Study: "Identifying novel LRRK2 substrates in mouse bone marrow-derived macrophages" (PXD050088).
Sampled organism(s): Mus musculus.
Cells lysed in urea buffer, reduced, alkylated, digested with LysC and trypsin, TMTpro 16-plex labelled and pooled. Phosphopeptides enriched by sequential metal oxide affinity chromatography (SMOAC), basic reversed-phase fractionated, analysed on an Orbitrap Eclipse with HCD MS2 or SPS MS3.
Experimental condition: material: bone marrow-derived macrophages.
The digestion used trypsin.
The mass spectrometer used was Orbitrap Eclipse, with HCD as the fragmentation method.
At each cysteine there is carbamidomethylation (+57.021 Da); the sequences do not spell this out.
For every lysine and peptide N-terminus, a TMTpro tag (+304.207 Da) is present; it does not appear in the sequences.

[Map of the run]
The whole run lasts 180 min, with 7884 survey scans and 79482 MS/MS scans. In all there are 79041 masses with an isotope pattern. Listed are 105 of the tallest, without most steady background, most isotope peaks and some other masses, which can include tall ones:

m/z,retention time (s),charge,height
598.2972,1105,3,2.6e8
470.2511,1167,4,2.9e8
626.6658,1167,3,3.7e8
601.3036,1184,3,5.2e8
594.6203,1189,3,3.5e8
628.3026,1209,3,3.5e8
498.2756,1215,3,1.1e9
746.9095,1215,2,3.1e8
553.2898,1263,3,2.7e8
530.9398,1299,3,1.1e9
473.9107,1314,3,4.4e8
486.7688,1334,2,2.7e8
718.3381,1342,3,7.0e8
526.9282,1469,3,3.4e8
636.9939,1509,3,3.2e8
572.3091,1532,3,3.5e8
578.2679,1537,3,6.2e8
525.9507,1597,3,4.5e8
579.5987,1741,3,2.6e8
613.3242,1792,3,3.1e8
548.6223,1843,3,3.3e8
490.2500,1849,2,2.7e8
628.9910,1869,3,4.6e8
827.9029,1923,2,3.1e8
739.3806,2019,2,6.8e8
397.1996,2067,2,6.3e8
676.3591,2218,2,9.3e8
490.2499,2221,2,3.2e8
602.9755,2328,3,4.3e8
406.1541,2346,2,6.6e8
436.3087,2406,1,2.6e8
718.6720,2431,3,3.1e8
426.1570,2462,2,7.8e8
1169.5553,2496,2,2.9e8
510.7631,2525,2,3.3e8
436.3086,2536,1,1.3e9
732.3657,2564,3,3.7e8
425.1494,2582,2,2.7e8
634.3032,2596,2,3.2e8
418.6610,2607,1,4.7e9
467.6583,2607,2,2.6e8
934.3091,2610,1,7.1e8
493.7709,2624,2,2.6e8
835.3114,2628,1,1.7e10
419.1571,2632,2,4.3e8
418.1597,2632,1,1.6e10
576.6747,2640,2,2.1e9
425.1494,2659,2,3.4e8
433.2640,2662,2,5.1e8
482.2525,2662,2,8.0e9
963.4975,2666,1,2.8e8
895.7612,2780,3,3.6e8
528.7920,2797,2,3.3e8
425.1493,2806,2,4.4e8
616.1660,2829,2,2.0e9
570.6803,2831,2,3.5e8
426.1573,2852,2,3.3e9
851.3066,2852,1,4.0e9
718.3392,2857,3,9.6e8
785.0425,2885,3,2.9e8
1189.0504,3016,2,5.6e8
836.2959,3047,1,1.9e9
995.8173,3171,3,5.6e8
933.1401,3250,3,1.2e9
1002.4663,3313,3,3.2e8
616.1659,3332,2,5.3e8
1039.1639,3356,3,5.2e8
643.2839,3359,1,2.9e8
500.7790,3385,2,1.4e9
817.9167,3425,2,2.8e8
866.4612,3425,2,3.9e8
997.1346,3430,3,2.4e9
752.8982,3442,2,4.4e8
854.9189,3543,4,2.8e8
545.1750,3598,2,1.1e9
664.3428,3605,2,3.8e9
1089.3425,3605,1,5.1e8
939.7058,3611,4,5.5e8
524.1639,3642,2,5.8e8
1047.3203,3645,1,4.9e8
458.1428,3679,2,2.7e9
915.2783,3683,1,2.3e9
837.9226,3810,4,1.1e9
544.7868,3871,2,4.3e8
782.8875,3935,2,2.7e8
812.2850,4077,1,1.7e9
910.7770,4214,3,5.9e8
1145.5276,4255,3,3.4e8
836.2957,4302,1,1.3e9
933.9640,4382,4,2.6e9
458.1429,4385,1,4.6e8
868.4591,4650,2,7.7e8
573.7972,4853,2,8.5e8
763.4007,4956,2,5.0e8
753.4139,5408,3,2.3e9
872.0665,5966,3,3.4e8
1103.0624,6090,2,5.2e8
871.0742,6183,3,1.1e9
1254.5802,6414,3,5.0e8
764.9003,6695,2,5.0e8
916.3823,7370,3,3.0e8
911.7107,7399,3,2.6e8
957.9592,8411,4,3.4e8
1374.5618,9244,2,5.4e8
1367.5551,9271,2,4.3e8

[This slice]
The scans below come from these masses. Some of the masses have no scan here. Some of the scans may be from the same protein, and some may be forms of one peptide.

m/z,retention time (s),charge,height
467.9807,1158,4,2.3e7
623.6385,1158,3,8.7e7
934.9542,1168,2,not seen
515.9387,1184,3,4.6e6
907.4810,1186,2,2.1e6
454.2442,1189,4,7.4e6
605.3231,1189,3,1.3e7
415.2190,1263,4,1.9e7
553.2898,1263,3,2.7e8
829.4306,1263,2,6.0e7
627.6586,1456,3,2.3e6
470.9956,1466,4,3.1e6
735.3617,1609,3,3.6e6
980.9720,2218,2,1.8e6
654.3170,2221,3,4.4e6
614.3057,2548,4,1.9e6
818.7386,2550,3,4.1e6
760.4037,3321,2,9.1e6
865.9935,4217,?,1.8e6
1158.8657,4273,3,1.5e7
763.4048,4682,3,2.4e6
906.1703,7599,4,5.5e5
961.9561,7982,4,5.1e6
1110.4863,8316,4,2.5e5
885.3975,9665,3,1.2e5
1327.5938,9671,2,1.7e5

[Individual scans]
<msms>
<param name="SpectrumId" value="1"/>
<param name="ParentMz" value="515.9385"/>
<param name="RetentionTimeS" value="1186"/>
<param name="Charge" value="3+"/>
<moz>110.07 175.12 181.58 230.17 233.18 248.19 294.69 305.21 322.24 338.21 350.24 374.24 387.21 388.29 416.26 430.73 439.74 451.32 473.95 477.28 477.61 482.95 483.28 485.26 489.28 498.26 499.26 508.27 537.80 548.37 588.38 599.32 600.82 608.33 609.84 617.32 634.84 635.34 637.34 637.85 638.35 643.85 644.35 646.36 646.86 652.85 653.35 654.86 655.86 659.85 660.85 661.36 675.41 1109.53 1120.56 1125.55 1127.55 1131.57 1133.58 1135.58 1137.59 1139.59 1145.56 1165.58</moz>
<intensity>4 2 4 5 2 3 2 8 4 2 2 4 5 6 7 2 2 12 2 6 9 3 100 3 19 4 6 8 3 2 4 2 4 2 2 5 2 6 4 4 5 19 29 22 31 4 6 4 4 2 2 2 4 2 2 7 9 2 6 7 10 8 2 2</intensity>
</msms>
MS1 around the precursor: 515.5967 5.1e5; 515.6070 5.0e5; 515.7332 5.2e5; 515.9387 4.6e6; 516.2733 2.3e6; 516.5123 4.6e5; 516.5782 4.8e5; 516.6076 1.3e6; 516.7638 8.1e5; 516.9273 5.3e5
Shortlist:
1. S(ph)QDRSHK - high, 99%
Source protein: Pre-mRNA-splicing factor 38B (Prpf38b, Q80SY5)
Fragment matches: {"451.32": "y1+", "588.38": "y2+", "294.69": "y2++", "675.41": "y3+", "338.21": "y3++", "416.26": "y4++", "537.80": "y6++", "617.32": "b3-H3PO4+", "387.21": "b4-H3PO4++", "430.73": "b5-H3PO4++", "499.26": "b6-H3PO4++", "483.28": "p-H3PO4+++", "110.07": "imm. H", "305.21": "intact tag"}

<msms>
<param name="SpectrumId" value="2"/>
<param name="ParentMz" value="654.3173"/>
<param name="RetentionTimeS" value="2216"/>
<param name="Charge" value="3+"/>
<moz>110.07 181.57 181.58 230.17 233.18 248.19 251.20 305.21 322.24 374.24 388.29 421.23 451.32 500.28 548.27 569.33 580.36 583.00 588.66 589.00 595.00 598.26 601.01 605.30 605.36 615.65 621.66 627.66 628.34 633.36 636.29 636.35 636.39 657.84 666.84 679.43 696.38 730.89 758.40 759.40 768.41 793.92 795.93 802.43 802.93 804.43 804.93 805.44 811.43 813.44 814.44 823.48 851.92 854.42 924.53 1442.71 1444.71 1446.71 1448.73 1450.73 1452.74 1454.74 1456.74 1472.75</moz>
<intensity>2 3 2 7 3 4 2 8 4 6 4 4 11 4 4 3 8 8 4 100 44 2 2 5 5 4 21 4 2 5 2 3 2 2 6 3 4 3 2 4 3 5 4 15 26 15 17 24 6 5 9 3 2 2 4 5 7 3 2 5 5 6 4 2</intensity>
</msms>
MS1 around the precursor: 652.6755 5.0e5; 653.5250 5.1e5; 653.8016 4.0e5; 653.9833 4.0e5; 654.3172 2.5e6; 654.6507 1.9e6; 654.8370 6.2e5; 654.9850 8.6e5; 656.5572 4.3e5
Shortlist:
1. S(ph)GS(ph)QGRTGSVEK - fairly high, 90%
Source protein: Pre-mRNA-splicing factor 38B (Prpf38b, Q80SY5)
Fragment matches: {"451.32": "y1+", "580.36": "y2+", "679.43": "y3+", "823.48": "y5+", "924.53": "y6+", "569.33": "y8++", "633.36": "y9++", "696.38": "y11-H3PO4++", "621.66": "p-H3PO4+++", "305.21": "intact tag"}

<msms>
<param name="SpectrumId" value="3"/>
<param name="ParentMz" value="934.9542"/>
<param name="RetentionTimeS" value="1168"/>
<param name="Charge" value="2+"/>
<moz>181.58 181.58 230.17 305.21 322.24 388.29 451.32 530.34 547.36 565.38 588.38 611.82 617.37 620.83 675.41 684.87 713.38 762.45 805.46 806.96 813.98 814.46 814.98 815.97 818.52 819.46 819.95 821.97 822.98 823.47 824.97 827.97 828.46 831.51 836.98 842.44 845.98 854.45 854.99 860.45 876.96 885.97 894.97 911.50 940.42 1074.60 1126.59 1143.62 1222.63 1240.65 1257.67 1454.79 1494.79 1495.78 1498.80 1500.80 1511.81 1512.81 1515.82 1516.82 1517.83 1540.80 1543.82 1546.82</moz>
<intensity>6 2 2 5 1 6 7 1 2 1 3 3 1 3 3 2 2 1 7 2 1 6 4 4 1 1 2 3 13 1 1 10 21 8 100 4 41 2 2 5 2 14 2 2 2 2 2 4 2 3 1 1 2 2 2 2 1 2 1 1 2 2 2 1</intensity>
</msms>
Against scan 1, the neutral mass is about 323.10 Da heavier. The peaks in common include that scan's y1+, y2+ and y3+.
Shortlist:
1. S(ph)RS(ph)QDRSHK - fairly high, 90%
Source protein: Pre-mRNA-splicing factor 38B (Prpf38b, Q80SY5)
Fragment matches: {"451.32": "y1+", "588.38": "y2+", "675.41": "y3+", "831.51": "y4+", "1074.60": "y6+", "1143.62": "y7-H3PO4+", "530.34": "b2-H3PO4+", "940.42": "b5-H3PO4+", "885.97": "p-H3PO4++", "305.21": "intact tag"}

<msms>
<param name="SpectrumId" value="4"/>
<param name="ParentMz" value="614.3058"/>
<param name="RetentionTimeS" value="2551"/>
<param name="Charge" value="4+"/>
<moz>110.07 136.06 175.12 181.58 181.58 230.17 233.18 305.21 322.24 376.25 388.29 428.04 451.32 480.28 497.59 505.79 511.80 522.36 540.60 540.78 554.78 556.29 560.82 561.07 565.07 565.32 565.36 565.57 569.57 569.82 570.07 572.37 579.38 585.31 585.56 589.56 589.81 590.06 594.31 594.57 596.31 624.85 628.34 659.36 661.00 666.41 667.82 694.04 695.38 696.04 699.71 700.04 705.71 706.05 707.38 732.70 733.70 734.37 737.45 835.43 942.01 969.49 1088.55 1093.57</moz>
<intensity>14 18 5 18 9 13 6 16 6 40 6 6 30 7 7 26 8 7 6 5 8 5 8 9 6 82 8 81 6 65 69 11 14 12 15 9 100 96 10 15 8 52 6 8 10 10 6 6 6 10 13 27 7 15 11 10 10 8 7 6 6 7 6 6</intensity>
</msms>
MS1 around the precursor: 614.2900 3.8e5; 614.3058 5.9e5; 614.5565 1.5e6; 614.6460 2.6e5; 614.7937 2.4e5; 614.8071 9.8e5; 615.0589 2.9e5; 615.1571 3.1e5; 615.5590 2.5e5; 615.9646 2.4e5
Shortlist:
1. APVS(ph)GSRS(ph)PEREASGAK - medium, 65%
2. APVSGS(ph)RS(ph)PEREASGAK - very low, 30%
The peaks do not settle the modification site.
Source protein: NF-kappa-B-activating protein (Nkap, Q9D0F4)
Fragment matches for the leading candidate: {"451.32": "y1+", "522.36": "y2+", "579.38": "y3+", "666.41": "y4+", "737.45": "y5+", "511.80": "y7++", "624.85": "y9++", "376.25": "b1+", "572.37": "b3+", "659.36": "y10-H3PO4++", "554.78": "b8-H3PO4++", "667.82": "b10-H3PO4++", "589.81": "p-H3PO4++++", "305.21": "intact tag", "590.06": "p-H3PO4++++ iso1"}

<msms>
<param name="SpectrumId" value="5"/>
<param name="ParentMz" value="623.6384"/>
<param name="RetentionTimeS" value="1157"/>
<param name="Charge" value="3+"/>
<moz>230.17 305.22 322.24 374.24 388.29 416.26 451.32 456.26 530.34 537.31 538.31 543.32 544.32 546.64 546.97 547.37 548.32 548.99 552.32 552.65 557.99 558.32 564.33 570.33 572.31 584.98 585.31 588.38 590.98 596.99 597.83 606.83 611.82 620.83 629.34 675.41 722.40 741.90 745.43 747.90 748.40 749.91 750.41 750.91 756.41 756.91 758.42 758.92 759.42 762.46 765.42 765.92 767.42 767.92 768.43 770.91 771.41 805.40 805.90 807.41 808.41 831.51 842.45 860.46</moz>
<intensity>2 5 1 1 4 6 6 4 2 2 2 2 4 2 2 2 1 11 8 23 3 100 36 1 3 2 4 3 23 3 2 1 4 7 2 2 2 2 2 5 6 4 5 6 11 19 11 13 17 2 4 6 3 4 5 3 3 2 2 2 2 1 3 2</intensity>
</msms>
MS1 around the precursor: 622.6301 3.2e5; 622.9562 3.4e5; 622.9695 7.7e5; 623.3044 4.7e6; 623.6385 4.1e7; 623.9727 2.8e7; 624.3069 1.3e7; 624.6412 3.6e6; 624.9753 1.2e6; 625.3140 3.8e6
The same neutral mass as scan 3, at another charge and at about the same time. Shared peaks include that scan's y1+, y2+, y3+ and y4+.
Shortlist:
1. S(ph)RS(ph)QDRSHK - fairly high, 90%
Source protein: Pre-mRNA-splicing factor 38B (Prpf38b, Q80SY5)
Fragment matches: {"451.32": "y1+", "588.38": "y2+", "675.41": "y3+", "831.51": "y4+", "416.26": "y4++", "572.31": "y7-H3PO4++", "530.34": "b2-H3PO4+", "590.98": "p-H3PO4+++", "305.22": "intact tag"}

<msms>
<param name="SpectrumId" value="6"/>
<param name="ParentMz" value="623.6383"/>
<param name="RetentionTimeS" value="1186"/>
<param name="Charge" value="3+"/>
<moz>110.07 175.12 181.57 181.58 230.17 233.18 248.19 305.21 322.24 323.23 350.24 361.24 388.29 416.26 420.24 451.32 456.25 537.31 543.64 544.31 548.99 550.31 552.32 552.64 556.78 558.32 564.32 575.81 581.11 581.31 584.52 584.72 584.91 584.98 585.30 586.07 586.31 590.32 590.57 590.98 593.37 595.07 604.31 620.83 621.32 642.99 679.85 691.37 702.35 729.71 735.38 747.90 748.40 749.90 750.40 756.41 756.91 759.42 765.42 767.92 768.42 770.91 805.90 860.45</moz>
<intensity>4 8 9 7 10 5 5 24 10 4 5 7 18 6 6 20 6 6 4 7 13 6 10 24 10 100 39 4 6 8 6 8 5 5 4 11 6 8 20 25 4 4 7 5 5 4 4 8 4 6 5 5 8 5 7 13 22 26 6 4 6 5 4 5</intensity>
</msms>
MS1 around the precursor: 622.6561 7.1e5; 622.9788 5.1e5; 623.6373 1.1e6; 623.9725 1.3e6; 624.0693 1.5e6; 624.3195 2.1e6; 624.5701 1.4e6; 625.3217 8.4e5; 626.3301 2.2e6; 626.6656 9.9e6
Shortlist:
1. S(ph)RS(ph)QDRSHK - very low, 35%
2. S(ph)RSQDRS(ph)HK - very low, 35%
3. SRS(ph)QDRS(ph)HK - very low, 15%
The peaks do not settle the modification site.
Source protein: Pre-mRNA-splicing factor 38B (Prpf38b, Q80SY5)
Fragment matches for the leading candidate: {"451.32": "y1+", "416.26": "y4++", "590.98": "p-H3PO4+++", "110.07": "imm. H", "305.21": "intact tag"}

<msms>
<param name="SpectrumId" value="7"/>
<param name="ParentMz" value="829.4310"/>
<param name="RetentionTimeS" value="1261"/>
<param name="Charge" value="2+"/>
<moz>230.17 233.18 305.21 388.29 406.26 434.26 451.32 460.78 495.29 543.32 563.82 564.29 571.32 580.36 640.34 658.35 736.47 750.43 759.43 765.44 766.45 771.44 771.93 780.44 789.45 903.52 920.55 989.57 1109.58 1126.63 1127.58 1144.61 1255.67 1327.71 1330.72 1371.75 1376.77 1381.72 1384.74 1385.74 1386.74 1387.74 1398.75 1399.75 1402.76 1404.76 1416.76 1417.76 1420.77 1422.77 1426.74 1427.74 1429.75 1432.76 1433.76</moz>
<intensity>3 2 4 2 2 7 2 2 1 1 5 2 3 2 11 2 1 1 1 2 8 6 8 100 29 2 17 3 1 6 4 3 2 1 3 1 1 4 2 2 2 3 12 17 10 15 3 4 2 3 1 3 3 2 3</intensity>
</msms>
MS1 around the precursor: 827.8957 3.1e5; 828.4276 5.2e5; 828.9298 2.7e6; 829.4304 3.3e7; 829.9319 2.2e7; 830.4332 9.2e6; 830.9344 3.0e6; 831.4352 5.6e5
Shortlist:
1. EHS(ph)PSREK - high, 99%
Source protein: Pre-mRNA-splicing factor 38B (Prpf38b, Q80SY5)
Fragment matches: {"451.32": "y1+", "580.36": "y2+", "736.47": "y3+", "920.55": "y5+", "460.78": "y5++", "434.26": "b1+", "571.32": "b2+", "903.52": "y5-NH3+", "989.57": "y6-H3PO4+", "495.29": "y6-H3PO4++", "1126.63": "y7-H3PO4+", "563.82": "y7-H3PO4++", "640.34": "b3-H3PO4+", "1109.58": "b7-H3PO4+", "406.26": "a1+", "543.32": "a2+", "780.44": "p-H3PO4++", "305.21": "intact tag"}

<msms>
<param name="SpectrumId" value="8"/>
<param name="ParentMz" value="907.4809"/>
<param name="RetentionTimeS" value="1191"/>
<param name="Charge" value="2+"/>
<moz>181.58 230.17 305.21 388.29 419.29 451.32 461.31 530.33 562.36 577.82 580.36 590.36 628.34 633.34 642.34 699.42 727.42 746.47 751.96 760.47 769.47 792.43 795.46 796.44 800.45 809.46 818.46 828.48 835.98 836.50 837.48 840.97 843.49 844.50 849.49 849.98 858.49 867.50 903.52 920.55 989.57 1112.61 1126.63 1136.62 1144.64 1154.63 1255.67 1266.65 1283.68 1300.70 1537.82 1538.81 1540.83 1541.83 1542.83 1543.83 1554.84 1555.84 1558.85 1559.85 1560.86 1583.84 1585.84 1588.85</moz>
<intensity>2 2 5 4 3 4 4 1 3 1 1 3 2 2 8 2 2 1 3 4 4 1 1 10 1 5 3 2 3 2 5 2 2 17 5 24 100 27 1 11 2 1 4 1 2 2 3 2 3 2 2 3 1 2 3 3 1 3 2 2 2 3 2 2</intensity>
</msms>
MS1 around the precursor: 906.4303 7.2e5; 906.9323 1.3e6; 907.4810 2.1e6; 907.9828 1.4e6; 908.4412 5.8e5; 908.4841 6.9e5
Relative to scan 7, the neutral mass is about 156.10 Da heavier. Shared peaks include that scan's y1+, y2+ and y5+. Moved by the same mass: scan 7's b1+ to 590.36 (b2+ here), b2+ to 727.42 (b3+ here).
Shortlist:
1. REHS(ph)PSREK - high, 99%
Source protein: Pre-mRNA-splicing factor 38B (Prpf38b, Q80SY5)
Fragment matches: {"451.32": "y1+", "580.36": "y2+", "920.55": "y5+", "461.31": "b1+", "590.36": "b2+", "727.42": "b3+", "903.52": "y5-NH3+", "989.57": "y6-H3PO4+", "1126.63": "y7-H3PO4+", "1255.67": "y8-H3PO4+", "628.34": "y8-H3PO4++", "796.44": "b4-H3PO4+", "1136.62": "b7-H3PO4+", "633.34": "b8-H3PO4++", "562.36": "a2+", "699.42": "a3+", "858.49": "p-H3PO4++", "305.21": "intact tag"}

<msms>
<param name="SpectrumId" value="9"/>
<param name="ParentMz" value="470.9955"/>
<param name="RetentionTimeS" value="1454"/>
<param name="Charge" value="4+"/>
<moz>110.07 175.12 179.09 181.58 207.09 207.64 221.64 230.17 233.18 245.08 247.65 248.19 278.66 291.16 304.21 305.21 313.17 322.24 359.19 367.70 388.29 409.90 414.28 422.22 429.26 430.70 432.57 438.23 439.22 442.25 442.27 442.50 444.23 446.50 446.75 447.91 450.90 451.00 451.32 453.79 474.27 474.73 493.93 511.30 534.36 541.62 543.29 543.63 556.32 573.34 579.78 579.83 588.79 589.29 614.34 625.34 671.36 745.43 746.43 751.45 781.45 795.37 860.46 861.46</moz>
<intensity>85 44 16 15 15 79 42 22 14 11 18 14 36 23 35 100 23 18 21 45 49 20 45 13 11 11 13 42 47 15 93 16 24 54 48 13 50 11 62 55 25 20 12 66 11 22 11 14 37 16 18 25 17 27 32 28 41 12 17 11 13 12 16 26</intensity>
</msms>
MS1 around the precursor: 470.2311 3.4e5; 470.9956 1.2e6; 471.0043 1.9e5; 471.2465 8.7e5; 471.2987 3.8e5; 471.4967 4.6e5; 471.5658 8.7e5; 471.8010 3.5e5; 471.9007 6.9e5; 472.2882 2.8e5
Shortlist:
1. HNS(ph)HDALDRK - high, 99%
Source protein: Sciellin (Scel, Q9EQG3)
Fragment matches: {"451.32": "y1+", "304.21": "y2++", "453.79": "y5++", "511.30": "y6++", "579.83": "y7++", "442.27": "b1+", "221.64": "b1++", "556.32": "b2+", "278.66": "b2++", "614.34": "y8-H3PO4++", "671.36": "y9-H3PO4++", "625.34": "b3-H3PO4+", "313.17": "b3-H3PO4++", "439.22": "b5-H3PO4++", "474.73": "b6-H3PO4++", "588.79": "b8-H3PO4++", "414.28": "a1+", "446.50": "p-H3PO4++++", "110.07": "imm. H", "305.21": "intact tag", "446.75": "p-H3PO4++++ iso1"}

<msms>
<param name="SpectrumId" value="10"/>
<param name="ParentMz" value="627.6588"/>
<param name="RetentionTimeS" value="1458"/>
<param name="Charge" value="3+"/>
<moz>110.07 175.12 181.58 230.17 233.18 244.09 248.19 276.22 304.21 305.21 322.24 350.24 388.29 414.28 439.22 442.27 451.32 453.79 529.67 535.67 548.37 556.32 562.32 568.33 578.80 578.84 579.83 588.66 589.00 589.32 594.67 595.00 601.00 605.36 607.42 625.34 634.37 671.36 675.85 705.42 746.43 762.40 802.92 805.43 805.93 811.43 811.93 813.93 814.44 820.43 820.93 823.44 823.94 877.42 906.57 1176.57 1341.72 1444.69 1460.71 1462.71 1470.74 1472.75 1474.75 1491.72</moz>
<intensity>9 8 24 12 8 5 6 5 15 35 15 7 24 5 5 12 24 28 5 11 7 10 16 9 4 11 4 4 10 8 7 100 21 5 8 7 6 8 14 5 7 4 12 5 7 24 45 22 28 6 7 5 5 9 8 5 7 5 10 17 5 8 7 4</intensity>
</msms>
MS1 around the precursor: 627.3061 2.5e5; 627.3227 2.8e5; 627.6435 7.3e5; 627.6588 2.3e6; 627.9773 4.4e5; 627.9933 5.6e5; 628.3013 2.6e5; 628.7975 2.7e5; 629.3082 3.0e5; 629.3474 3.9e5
Same neutral mass as scan 9, at another charge and at about the same time. Recurring here: that scan's b1+, b2+, y1+, y2++, y5++ and y7++.
Shortlist:
1. HNS(ph)HDALDRK - high, 99%
Source protein: Sciellin (Scel, Q9EQG3)
Fragment matches: {"451.32": "y1+", "607.42": "y2+", "304.21": "y2++", "906.57": "y5+", "453.79": "y5++", "579.83": "y7++", "442.27": "b1+", "556.32": "b2+", "705.42": "y3-NH3+", "1341.72": "y9-H3PO4+", "671.36": "y9-H3PO4++", "625.34": "b3-H3PO4+", "762.40": "b4-H3PO4+", "877.42": "b5-H3PO4+", "439.22": "b5-H3PO4++", "1176.57": "b8-H3PO4+", "414.28": "a1+", "595.00": "p-H3PO4+++", "110.07": "imm. H", "305.21": "intact tag"}

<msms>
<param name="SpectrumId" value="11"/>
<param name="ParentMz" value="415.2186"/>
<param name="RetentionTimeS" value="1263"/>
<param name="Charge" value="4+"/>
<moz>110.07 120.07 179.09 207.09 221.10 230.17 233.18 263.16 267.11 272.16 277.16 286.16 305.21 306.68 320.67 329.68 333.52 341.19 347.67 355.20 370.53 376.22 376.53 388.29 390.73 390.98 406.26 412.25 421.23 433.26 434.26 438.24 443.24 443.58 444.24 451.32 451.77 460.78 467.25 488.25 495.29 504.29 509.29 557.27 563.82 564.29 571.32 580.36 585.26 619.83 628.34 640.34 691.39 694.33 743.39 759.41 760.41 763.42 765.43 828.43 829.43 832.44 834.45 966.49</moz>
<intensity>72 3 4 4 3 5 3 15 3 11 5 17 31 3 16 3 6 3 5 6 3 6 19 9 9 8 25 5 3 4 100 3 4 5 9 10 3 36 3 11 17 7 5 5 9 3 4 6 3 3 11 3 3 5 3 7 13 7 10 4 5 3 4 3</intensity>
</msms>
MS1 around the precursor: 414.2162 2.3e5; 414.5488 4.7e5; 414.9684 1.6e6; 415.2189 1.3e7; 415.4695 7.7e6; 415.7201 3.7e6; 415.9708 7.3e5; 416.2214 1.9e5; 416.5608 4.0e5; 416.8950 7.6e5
Same neutral mass as scan 7, in a different charge state and at about the same time. Shared peaks include scan 7's b1+, b2+, y1+, y2+ and y5++.
Shortlist:
1. EHS(ph)PSREK - high, 99%
Source protein: Pre-mRNA-splicing factor 38B (Prpf38b, Q80SY5)
Fragment matches: {"451.32": "y1+", "580.36": "y2+", "412.25": "y4++", "460.78": "y5++", "434.26": "b1+", "571.32": "b2+", "286.16": "b2++", "451.77": "y5-H2O++", "495.29": "y6-H3PO4++", "563.82": "y7-H3PO4++", "277.16": "b2-H2O++", "640.34": "b3-H3PO4+", "320.67": "b3-H3PO4++", "406.26": "a1+", "390.73": "p-H3PO4++++", "829.43": "p++", "341.19": "internal-PSR", "110.07": "imm. H", "305.21": "intact tag", "390.98": "p-H3PO4++++ iso1"}

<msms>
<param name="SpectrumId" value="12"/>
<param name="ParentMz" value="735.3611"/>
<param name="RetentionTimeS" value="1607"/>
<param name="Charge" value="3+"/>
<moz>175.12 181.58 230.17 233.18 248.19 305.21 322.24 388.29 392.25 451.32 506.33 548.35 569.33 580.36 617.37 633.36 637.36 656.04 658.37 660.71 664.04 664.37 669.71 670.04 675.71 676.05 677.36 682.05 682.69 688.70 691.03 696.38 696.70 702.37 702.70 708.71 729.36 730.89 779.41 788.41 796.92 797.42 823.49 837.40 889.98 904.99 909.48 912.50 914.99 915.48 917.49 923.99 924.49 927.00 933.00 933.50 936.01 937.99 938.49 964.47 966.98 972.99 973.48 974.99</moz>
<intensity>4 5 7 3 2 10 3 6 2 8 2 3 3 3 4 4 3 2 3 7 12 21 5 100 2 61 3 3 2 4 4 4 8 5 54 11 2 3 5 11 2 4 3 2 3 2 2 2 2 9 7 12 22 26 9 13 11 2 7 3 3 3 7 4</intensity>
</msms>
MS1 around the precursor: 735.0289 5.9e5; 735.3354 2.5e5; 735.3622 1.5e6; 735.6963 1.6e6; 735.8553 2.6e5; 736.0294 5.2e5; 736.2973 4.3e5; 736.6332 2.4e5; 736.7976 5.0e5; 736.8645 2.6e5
Compared with scan 2, this peptide measures about 243.13 Da heavier. The peaks in common include scan 2's y1+, y2+, y5+, y8++ and y9++.
Shortlist:
1. SRS(ph)GS(ph)QGRTGSVEK - fairly high, 95%
Source protein: Pre-mRNA-splicing factor 38B (Prpf38b, Q80SY5)
Fragment matches: {"451.32": "y1+", "580.36": "y2+", "823.49": "y5+", "569.33": "y8++", "633.36": "y9++", "392.25": "b1+", "548.35": "b2+", "696.38": "y11-H3PO4++", "617.37": "b3-H3PO4+", "702.70": "p-H3PO4+++", "729.36": "p-H2O+++", "305.21": "intact tag"}

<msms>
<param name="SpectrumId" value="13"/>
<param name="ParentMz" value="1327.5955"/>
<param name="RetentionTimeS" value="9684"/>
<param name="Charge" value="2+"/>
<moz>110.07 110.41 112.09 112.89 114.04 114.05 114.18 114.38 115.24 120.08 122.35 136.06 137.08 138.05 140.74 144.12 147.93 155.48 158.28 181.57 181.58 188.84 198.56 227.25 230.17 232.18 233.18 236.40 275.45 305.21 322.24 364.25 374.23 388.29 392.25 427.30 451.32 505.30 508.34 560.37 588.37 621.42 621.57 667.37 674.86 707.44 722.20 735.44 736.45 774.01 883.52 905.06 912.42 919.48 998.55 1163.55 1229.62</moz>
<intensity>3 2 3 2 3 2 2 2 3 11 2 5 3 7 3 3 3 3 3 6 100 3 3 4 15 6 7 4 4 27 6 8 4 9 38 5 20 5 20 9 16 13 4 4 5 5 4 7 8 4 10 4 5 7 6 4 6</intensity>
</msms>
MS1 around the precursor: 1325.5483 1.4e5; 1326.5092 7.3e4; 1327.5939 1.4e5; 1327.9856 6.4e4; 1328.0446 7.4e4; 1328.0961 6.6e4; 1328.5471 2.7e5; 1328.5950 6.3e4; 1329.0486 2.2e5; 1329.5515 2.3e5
Shortlist:
1. SPVFS(ph)DEDS(ph)DLDFDIGK - high, 99%
Source protein: U3 small nucleolar ribonucleoprotein protein MPP10 (Mphosph10, Q810V0)
Fragment matches: {"451.32": "y1+", "508.34": "y2+", "621.42": "y3+", "736.45": "y4+", "883.52": "y5+", "998.55": "y6+", "392.25": "b1+", "588.37": "b3+", "735.44": "b4+", "919.48": "b6-H3PO4+", "1163.55": "b8-H3PO4+", "364.25": "a1+", "560.37": "a3+", "707.44": "a4+", "120.08": "imm. F", "305.21": "intact tag"}

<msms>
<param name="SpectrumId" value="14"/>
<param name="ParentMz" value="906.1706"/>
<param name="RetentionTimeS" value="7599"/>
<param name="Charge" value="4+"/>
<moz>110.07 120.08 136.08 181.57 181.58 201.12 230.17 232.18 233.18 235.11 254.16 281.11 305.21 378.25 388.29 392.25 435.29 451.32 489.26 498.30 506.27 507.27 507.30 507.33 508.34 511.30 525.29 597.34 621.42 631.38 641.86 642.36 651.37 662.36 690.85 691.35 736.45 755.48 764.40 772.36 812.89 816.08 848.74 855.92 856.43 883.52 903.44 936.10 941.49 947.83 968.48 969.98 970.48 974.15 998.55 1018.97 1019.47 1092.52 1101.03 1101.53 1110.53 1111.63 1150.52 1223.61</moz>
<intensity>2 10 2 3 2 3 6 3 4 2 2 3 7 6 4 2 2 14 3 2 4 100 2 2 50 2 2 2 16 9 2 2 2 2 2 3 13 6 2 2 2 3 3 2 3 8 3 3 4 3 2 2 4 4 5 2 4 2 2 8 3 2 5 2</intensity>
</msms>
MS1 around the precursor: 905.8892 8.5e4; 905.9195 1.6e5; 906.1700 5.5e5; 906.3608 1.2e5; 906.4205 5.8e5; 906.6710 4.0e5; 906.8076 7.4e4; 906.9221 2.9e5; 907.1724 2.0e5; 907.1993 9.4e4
Relative to scan 13, the neutral mass is about 967.48 Da heavier. Shared peaks include that scan's b1+, y1+, y2+, y3+, y4+, y5+ and y6+.
Shortlist:
1. SDPRKS(ph)PVFS(ph)DEDS(ph)DLDFDIGK - fairly high, 85%
Source protein: U3 small nucleolar ribonucleoprotein protein MPP10 (Mphosph10, Q810V0)
Fragment matches: {"451.32": "y1+", "508.34": "y2+", "621.42": "y3+", "736.45": "y4+", "883.52": "y5+", "998.55": "y6+", "1111.63": "y7+", "392.25": "b1+", "507.27": "b2+", "489.26": "b2-H2O+", "631.38": "b6-H3PO4++", "254.16": "internal-PR", "120.08": "imm. F", "305.21": "intact tag"}

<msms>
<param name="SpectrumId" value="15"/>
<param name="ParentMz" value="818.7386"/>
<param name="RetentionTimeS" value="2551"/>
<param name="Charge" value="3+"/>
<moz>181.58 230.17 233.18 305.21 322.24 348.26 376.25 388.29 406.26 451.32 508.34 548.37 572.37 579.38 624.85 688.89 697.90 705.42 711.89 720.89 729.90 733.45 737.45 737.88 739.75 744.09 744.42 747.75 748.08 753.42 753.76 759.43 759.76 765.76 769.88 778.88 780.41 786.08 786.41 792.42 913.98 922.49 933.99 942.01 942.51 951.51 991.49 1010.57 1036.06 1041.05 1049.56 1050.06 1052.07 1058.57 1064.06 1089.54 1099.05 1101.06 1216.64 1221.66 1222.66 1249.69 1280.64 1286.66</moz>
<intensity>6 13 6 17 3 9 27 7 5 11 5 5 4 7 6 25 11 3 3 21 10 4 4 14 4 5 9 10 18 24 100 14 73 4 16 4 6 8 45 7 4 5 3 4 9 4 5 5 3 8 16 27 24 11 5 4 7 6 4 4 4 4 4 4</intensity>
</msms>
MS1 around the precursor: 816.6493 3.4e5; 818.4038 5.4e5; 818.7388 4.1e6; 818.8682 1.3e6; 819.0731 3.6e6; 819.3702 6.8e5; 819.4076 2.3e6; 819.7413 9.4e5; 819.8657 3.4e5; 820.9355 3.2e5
Shortlist:
1. APVS(ph)GSRS(ph)PEREASGAK - low, 50%
2. APVSGS(ph)RS(ph)PEREASGAK - very low, 25%
3. APVS(ph)GS(ph)RSPEREASGAK - very low, 10%
The peaks do not settle the modification site.
Source protein: NF-kappa-B-activating protein (Nkap, Q9D0F4)
Fragment matches for the leading candidate: {"451.32": "y1+", "579.38": "y3+", "737.45": "y5+", "624.85": "y9++", "376.25": "b1+", "572.37": "b3+", "348.26": "a1+", "786.08": "p-H3PO4+++", "305.21": "intact tag"}

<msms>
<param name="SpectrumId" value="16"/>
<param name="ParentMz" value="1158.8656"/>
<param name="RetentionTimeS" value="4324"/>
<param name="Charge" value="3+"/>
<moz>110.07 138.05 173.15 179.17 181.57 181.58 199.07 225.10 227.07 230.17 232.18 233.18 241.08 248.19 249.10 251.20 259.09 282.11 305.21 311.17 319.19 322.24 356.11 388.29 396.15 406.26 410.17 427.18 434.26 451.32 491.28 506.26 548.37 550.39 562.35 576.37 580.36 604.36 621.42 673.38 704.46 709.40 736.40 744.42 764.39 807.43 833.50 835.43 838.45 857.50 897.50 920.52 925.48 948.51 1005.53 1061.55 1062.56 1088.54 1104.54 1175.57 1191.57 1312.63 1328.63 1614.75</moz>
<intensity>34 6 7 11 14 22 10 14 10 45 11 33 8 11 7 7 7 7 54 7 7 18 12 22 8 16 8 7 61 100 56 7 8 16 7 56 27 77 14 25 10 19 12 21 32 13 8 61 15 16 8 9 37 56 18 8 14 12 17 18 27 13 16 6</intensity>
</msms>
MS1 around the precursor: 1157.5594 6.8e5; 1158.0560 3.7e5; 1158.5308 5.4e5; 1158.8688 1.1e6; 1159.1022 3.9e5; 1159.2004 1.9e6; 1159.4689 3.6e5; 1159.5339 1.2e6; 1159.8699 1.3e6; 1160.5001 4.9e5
Shortlist: no peptide assigned

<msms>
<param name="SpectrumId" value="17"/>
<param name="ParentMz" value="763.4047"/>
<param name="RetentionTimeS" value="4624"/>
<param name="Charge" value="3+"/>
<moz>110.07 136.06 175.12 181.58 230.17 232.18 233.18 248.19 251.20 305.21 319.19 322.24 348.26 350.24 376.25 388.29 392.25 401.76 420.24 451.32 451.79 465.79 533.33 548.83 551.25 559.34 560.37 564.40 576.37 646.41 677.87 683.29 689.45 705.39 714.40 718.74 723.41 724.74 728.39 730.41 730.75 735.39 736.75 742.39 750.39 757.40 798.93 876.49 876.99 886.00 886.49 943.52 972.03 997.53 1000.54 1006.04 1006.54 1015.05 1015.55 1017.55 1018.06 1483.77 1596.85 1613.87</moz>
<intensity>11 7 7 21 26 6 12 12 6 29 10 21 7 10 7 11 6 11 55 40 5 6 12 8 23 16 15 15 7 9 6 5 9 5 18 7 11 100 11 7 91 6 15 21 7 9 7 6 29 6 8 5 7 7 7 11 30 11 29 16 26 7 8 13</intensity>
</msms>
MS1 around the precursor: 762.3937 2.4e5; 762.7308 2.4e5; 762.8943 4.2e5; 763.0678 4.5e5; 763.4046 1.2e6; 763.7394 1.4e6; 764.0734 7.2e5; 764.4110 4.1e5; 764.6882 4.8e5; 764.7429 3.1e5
Shortlist:
1. LSLAEIYEQ(deam)EY(ph)LK - very low, 10%
2. LSLAEIYEQEY(ph)LK picked at isotope +1 - very low, 10%
3. LSLAEIY(ph)EQEYLK picked at isotope +1 - very low, 5%
Source protein: U3 small nucleolar ribonucleoprotein protein MPP10 (Mphosph10, Q810V0), if the peptide is right
Fragment matches for the leading candidate: {"451.32": "y1+", "564.40": "y2+", "689.45": "b4+", "730.75": "p-H3PO4+++", "757.40": "p-H2O+++", "305.21": "intact tag"}

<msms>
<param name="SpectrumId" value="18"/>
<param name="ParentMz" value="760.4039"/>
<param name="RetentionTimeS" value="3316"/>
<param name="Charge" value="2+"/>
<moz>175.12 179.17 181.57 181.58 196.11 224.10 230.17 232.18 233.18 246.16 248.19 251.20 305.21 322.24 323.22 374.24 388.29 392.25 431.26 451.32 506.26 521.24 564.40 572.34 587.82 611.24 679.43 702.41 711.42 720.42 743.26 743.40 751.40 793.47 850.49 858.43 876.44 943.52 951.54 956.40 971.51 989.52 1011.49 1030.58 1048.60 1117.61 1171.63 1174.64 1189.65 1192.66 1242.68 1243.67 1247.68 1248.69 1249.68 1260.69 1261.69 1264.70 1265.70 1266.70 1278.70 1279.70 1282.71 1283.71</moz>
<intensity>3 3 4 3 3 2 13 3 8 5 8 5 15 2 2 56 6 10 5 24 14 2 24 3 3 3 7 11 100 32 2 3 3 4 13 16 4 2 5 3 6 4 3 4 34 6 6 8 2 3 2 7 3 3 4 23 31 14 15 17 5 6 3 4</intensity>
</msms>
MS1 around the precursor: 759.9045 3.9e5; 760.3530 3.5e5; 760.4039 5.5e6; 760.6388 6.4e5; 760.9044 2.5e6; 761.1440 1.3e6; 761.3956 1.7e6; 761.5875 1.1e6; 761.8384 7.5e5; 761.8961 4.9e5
Shortlist:
1. S(ph)PTGNDLK - high, 99%
Source protein: Sciellin (Scel, Q9EQG3)
Fragment matches: {"451.32": "y1+", "564.40": "y2+", "679.43": "y3+", "793.47": "y4+", "850.49": "y5+", "951.54": "y6+", "1048.60": "y7+", "956.40": "b6+", "1030.58": "y7-H2O+", "572.34": "b3-H3PO4+", "743.40": "b5-H3PO4+", "858.43": "b6-H3PO4+", "971.51": "b7-H3PO4+", "711.42": "p-H3PO4++", "751.40": "p-H2O++", "305.21": "intact tag"}

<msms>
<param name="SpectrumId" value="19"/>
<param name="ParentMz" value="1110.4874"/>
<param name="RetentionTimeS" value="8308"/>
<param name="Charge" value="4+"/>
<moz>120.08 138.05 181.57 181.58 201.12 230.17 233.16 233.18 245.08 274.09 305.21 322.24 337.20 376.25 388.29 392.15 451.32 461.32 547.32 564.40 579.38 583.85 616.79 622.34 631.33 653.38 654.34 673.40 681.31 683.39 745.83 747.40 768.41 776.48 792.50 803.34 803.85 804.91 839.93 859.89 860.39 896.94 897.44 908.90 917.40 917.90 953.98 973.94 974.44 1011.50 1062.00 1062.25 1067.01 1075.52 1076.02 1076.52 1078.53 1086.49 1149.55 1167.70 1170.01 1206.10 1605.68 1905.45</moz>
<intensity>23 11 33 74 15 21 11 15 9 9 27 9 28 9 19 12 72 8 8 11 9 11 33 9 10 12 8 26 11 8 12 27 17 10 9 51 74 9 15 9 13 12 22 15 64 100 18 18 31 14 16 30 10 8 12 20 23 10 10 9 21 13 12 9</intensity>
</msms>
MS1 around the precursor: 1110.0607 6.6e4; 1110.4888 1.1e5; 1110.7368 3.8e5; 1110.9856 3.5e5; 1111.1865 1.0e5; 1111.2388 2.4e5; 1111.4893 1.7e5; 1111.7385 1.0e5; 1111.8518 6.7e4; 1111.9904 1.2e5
Shortlist:
1. RPDGEEEDEEDIDLFEDIDS(ph)DES(ph)EGGLFGRQK - fairly high, 90%
Source protein: U3 small nucleolar ribonucleoprotein protein MPP10 (Mphosph10, Q810V0)
Fragment matches: {"451.32": "y1+", "579.38": "y2+", "792.50": "y4+", "583.85": "y8++", "461.32": "b1+", "673.40": "b3+", "337.20": "b3++", "616.79": "b8++", "681.31": "b9++", "745.83": "b10++", "1605.68": "b11+", "803.34": "b11++", "859.89": "b12++", "917.40": "b13++", "973.94": "b14++", "747.40": "y11-H3PO4++", "804.91": "y12-H3PO4++", "392.15": "internal-FED", "120.08": "imm. F", "305.21": "intact tag", "803.85": "b11++ iso1", "860.39": "b12++ iso1", "917.90": "b13++ iso1", "974.44": "b14++ iso1"}

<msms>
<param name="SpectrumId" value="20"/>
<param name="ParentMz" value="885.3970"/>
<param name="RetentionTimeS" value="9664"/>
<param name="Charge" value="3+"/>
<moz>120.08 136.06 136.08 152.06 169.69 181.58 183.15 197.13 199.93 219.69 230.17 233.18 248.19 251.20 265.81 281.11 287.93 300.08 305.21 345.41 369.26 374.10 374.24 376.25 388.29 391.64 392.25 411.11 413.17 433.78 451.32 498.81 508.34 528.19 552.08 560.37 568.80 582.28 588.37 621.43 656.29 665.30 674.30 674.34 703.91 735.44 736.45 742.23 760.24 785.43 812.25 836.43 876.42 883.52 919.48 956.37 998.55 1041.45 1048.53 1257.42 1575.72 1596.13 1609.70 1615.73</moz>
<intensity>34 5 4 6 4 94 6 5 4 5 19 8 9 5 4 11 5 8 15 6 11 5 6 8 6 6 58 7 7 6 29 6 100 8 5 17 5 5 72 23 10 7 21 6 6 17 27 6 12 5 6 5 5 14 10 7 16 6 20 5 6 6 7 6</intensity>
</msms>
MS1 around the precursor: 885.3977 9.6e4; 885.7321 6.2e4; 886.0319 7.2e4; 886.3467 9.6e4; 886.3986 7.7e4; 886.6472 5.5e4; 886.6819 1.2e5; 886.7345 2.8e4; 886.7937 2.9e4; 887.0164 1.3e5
Same neutral mass as scan 13, at another charge and at about the same time. Shared peaks include that scan's b3+, b4+, y1+, y2+, y3+, y4+, y5+ and y6+.
Shortlist:
1. SPVFS(ph)DEDS(ph)DLDFDIGK - high, 99%
Source protein: U3 small nucleolar ribonucleoprotein protein MPP10 (Mphosph10, Q810V0)
Fragment matches: {"451.32": "y1+", "508.34": "y2+", "621.43": "y3+", "736.45": "y4+", "883.52": "y5+", "998.55": "y6+", "392.25": "b1+", "588.37": "b3+", "735.44": "b4+", "919.48": "b6-H3PO4+", "1048.53": "b7-H3PO4+", "560.37": "a3+", "197.13": "internal-PV", "120.08": "imm. F", "305.21": "intact tag"}

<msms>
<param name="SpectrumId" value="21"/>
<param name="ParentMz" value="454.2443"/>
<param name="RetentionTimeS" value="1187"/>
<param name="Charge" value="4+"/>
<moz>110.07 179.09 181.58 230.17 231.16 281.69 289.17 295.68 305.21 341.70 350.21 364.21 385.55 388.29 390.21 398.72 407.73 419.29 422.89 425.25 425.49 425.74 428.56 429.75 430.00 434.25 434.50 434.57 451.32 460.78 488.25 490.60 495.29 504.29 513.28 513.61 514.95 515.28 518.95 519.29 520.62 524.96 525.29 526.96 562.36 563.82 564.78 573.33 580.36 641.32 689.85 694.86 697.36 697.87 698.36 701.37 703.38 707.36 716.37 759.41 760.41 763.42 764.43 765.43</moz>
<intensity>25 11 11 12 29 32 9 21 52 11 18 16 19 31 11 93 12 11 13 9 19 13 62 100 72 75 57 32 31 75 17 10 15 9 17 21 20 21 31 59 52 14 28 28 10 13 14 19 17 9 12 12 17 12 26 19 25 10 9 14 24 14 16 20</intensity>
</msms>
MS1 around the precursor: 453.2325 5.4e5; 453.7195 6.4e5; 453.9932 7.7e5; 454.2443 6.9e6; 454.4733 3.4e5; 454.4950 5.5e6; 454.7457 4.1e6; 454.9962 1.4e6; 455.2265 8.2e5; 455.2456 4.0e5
Relative to scan 7, this peptide measures about 156.10 Da heavier. Shared peaks include scan 7's y1+, y2+ and y5++.
Shortlist:
1. REHS(ph)PSREK - high, 98%
Source protein: Pre-mRNA-splicing factor 38B (Prpf38b, Q80SY5)
Fragment matches: {"451.32": "y1+", "580.36": "y2+", "460.78": "y5++", "231.16": "b1++", "295.68": "b2++", "364.21": "b3++", "562.36": "y2-H2O+", "495.29": "y6-H3PO4++", "563.82": "y7-H3PO4++", "573.33": "b2-NH3+", "398.72": "b4-H3PO4++", "429.75": "p-H3PO4++++", "110.07": "imm. H", "305.21": "intact tag", "430.00": "p-H3PO4++++ iso1"}

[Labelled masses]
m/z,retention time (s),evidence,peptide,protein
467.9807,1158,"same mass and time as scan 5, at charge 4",S(ph)RS(ph)QDRSHK,Prpf38b
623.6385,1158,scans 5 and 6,S(ph)RS(ph)QDRSHK,Prpf38b
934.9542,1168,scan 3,S(ph)RS(ph)QDRSHK,Prpf38b
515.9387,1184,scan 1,S(ph)QDRSHK,Prpf38b
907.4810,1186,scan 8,REHS(ph)PSREK,Prpf38b
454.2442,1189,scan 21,REHS(ph)PSREK,Prpf38b
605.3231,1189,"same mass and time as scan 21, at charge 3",REHS(ph)PSREK,Prpf38b
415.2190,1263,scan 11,EHS(ph)PSREK,Prpf38b
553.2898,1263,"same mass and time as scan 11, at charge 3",EHS(ph)PSREK,Prpf38b
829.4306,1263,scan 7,EHS(ph)PSREK,Prpf38b
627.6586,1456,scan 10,HNS(ph)HDALDRK,Scel
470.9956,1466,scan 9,HNS(ph)HDALDRK,Scel
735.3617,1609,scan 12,SRS(ph)GS(ph)QGRTGSVEK,Prpf38b
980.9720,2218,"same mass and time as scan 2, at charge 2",S(ph)GS(ph)QGRTGSVEK,Prpf38b
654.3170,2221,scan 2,S(ph)GS(ph)QGRTGSVEK,Prpf38b
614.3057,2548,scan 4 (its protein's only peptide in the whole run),APVS(ph)GSRS(ph)PEREASGAK (site uncertain),Nkap (rests on one peptide)
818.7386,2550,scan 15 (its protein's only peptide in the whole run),APVS(ph)GSRS(ph)PEREASGAK (site uncertain),Nkap (rests on one peptide)
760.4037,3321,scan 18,S(ph)PTGNDLK,Scel
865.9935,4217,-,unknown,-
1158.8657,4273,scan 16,unknown,-
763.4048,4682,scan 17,LSLAEIYEQ(deam)EY(ph)LK (only a guess),"Mphosph10, if the peptide is right"
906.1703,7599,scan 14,SDPRKS(ph)PVFS(ph)DEDS(ph)DLDFDIGK,Mphosph10
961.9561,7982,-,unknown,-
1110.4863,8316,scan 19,RPDGEEEDEEDIDLFEDIDS(ph)DES(ph)EGGLFGRQK,Mphosph10
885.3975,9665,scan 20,SPVFS(ph)DEDS(ph)DLDFDIGK,Mphosph10
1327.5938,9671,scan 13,SPVFS(ph)DEDS(ph)DLDFDIGK,Mphosph10

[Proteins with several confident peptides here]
- Scans 1, 2, 3, 5, 6, 7, 8, 11, 12 and 21: 6 peptides of Pre-mRNA-splicing factor 38B (Prpf38b, Q80SY5). These scans cover residues 468-481, 484-492 and 497-505 of its 542 residues.
- Scans 9, 10 and 18: 2 peptides of Sciellin (Scel, Q9EQG3). These scans cover residues 10-17 and 65-74 of its 652 residues.
- Scans 13, 14, 19 and 20: 3 peptides of U3 small nucleolar ribonucleoprotein protein MPP10 (Mphosph10, Q810V0). These scans cover residues 159-180 and 225-256 of its 681 residues. Scan 17 may belong here too.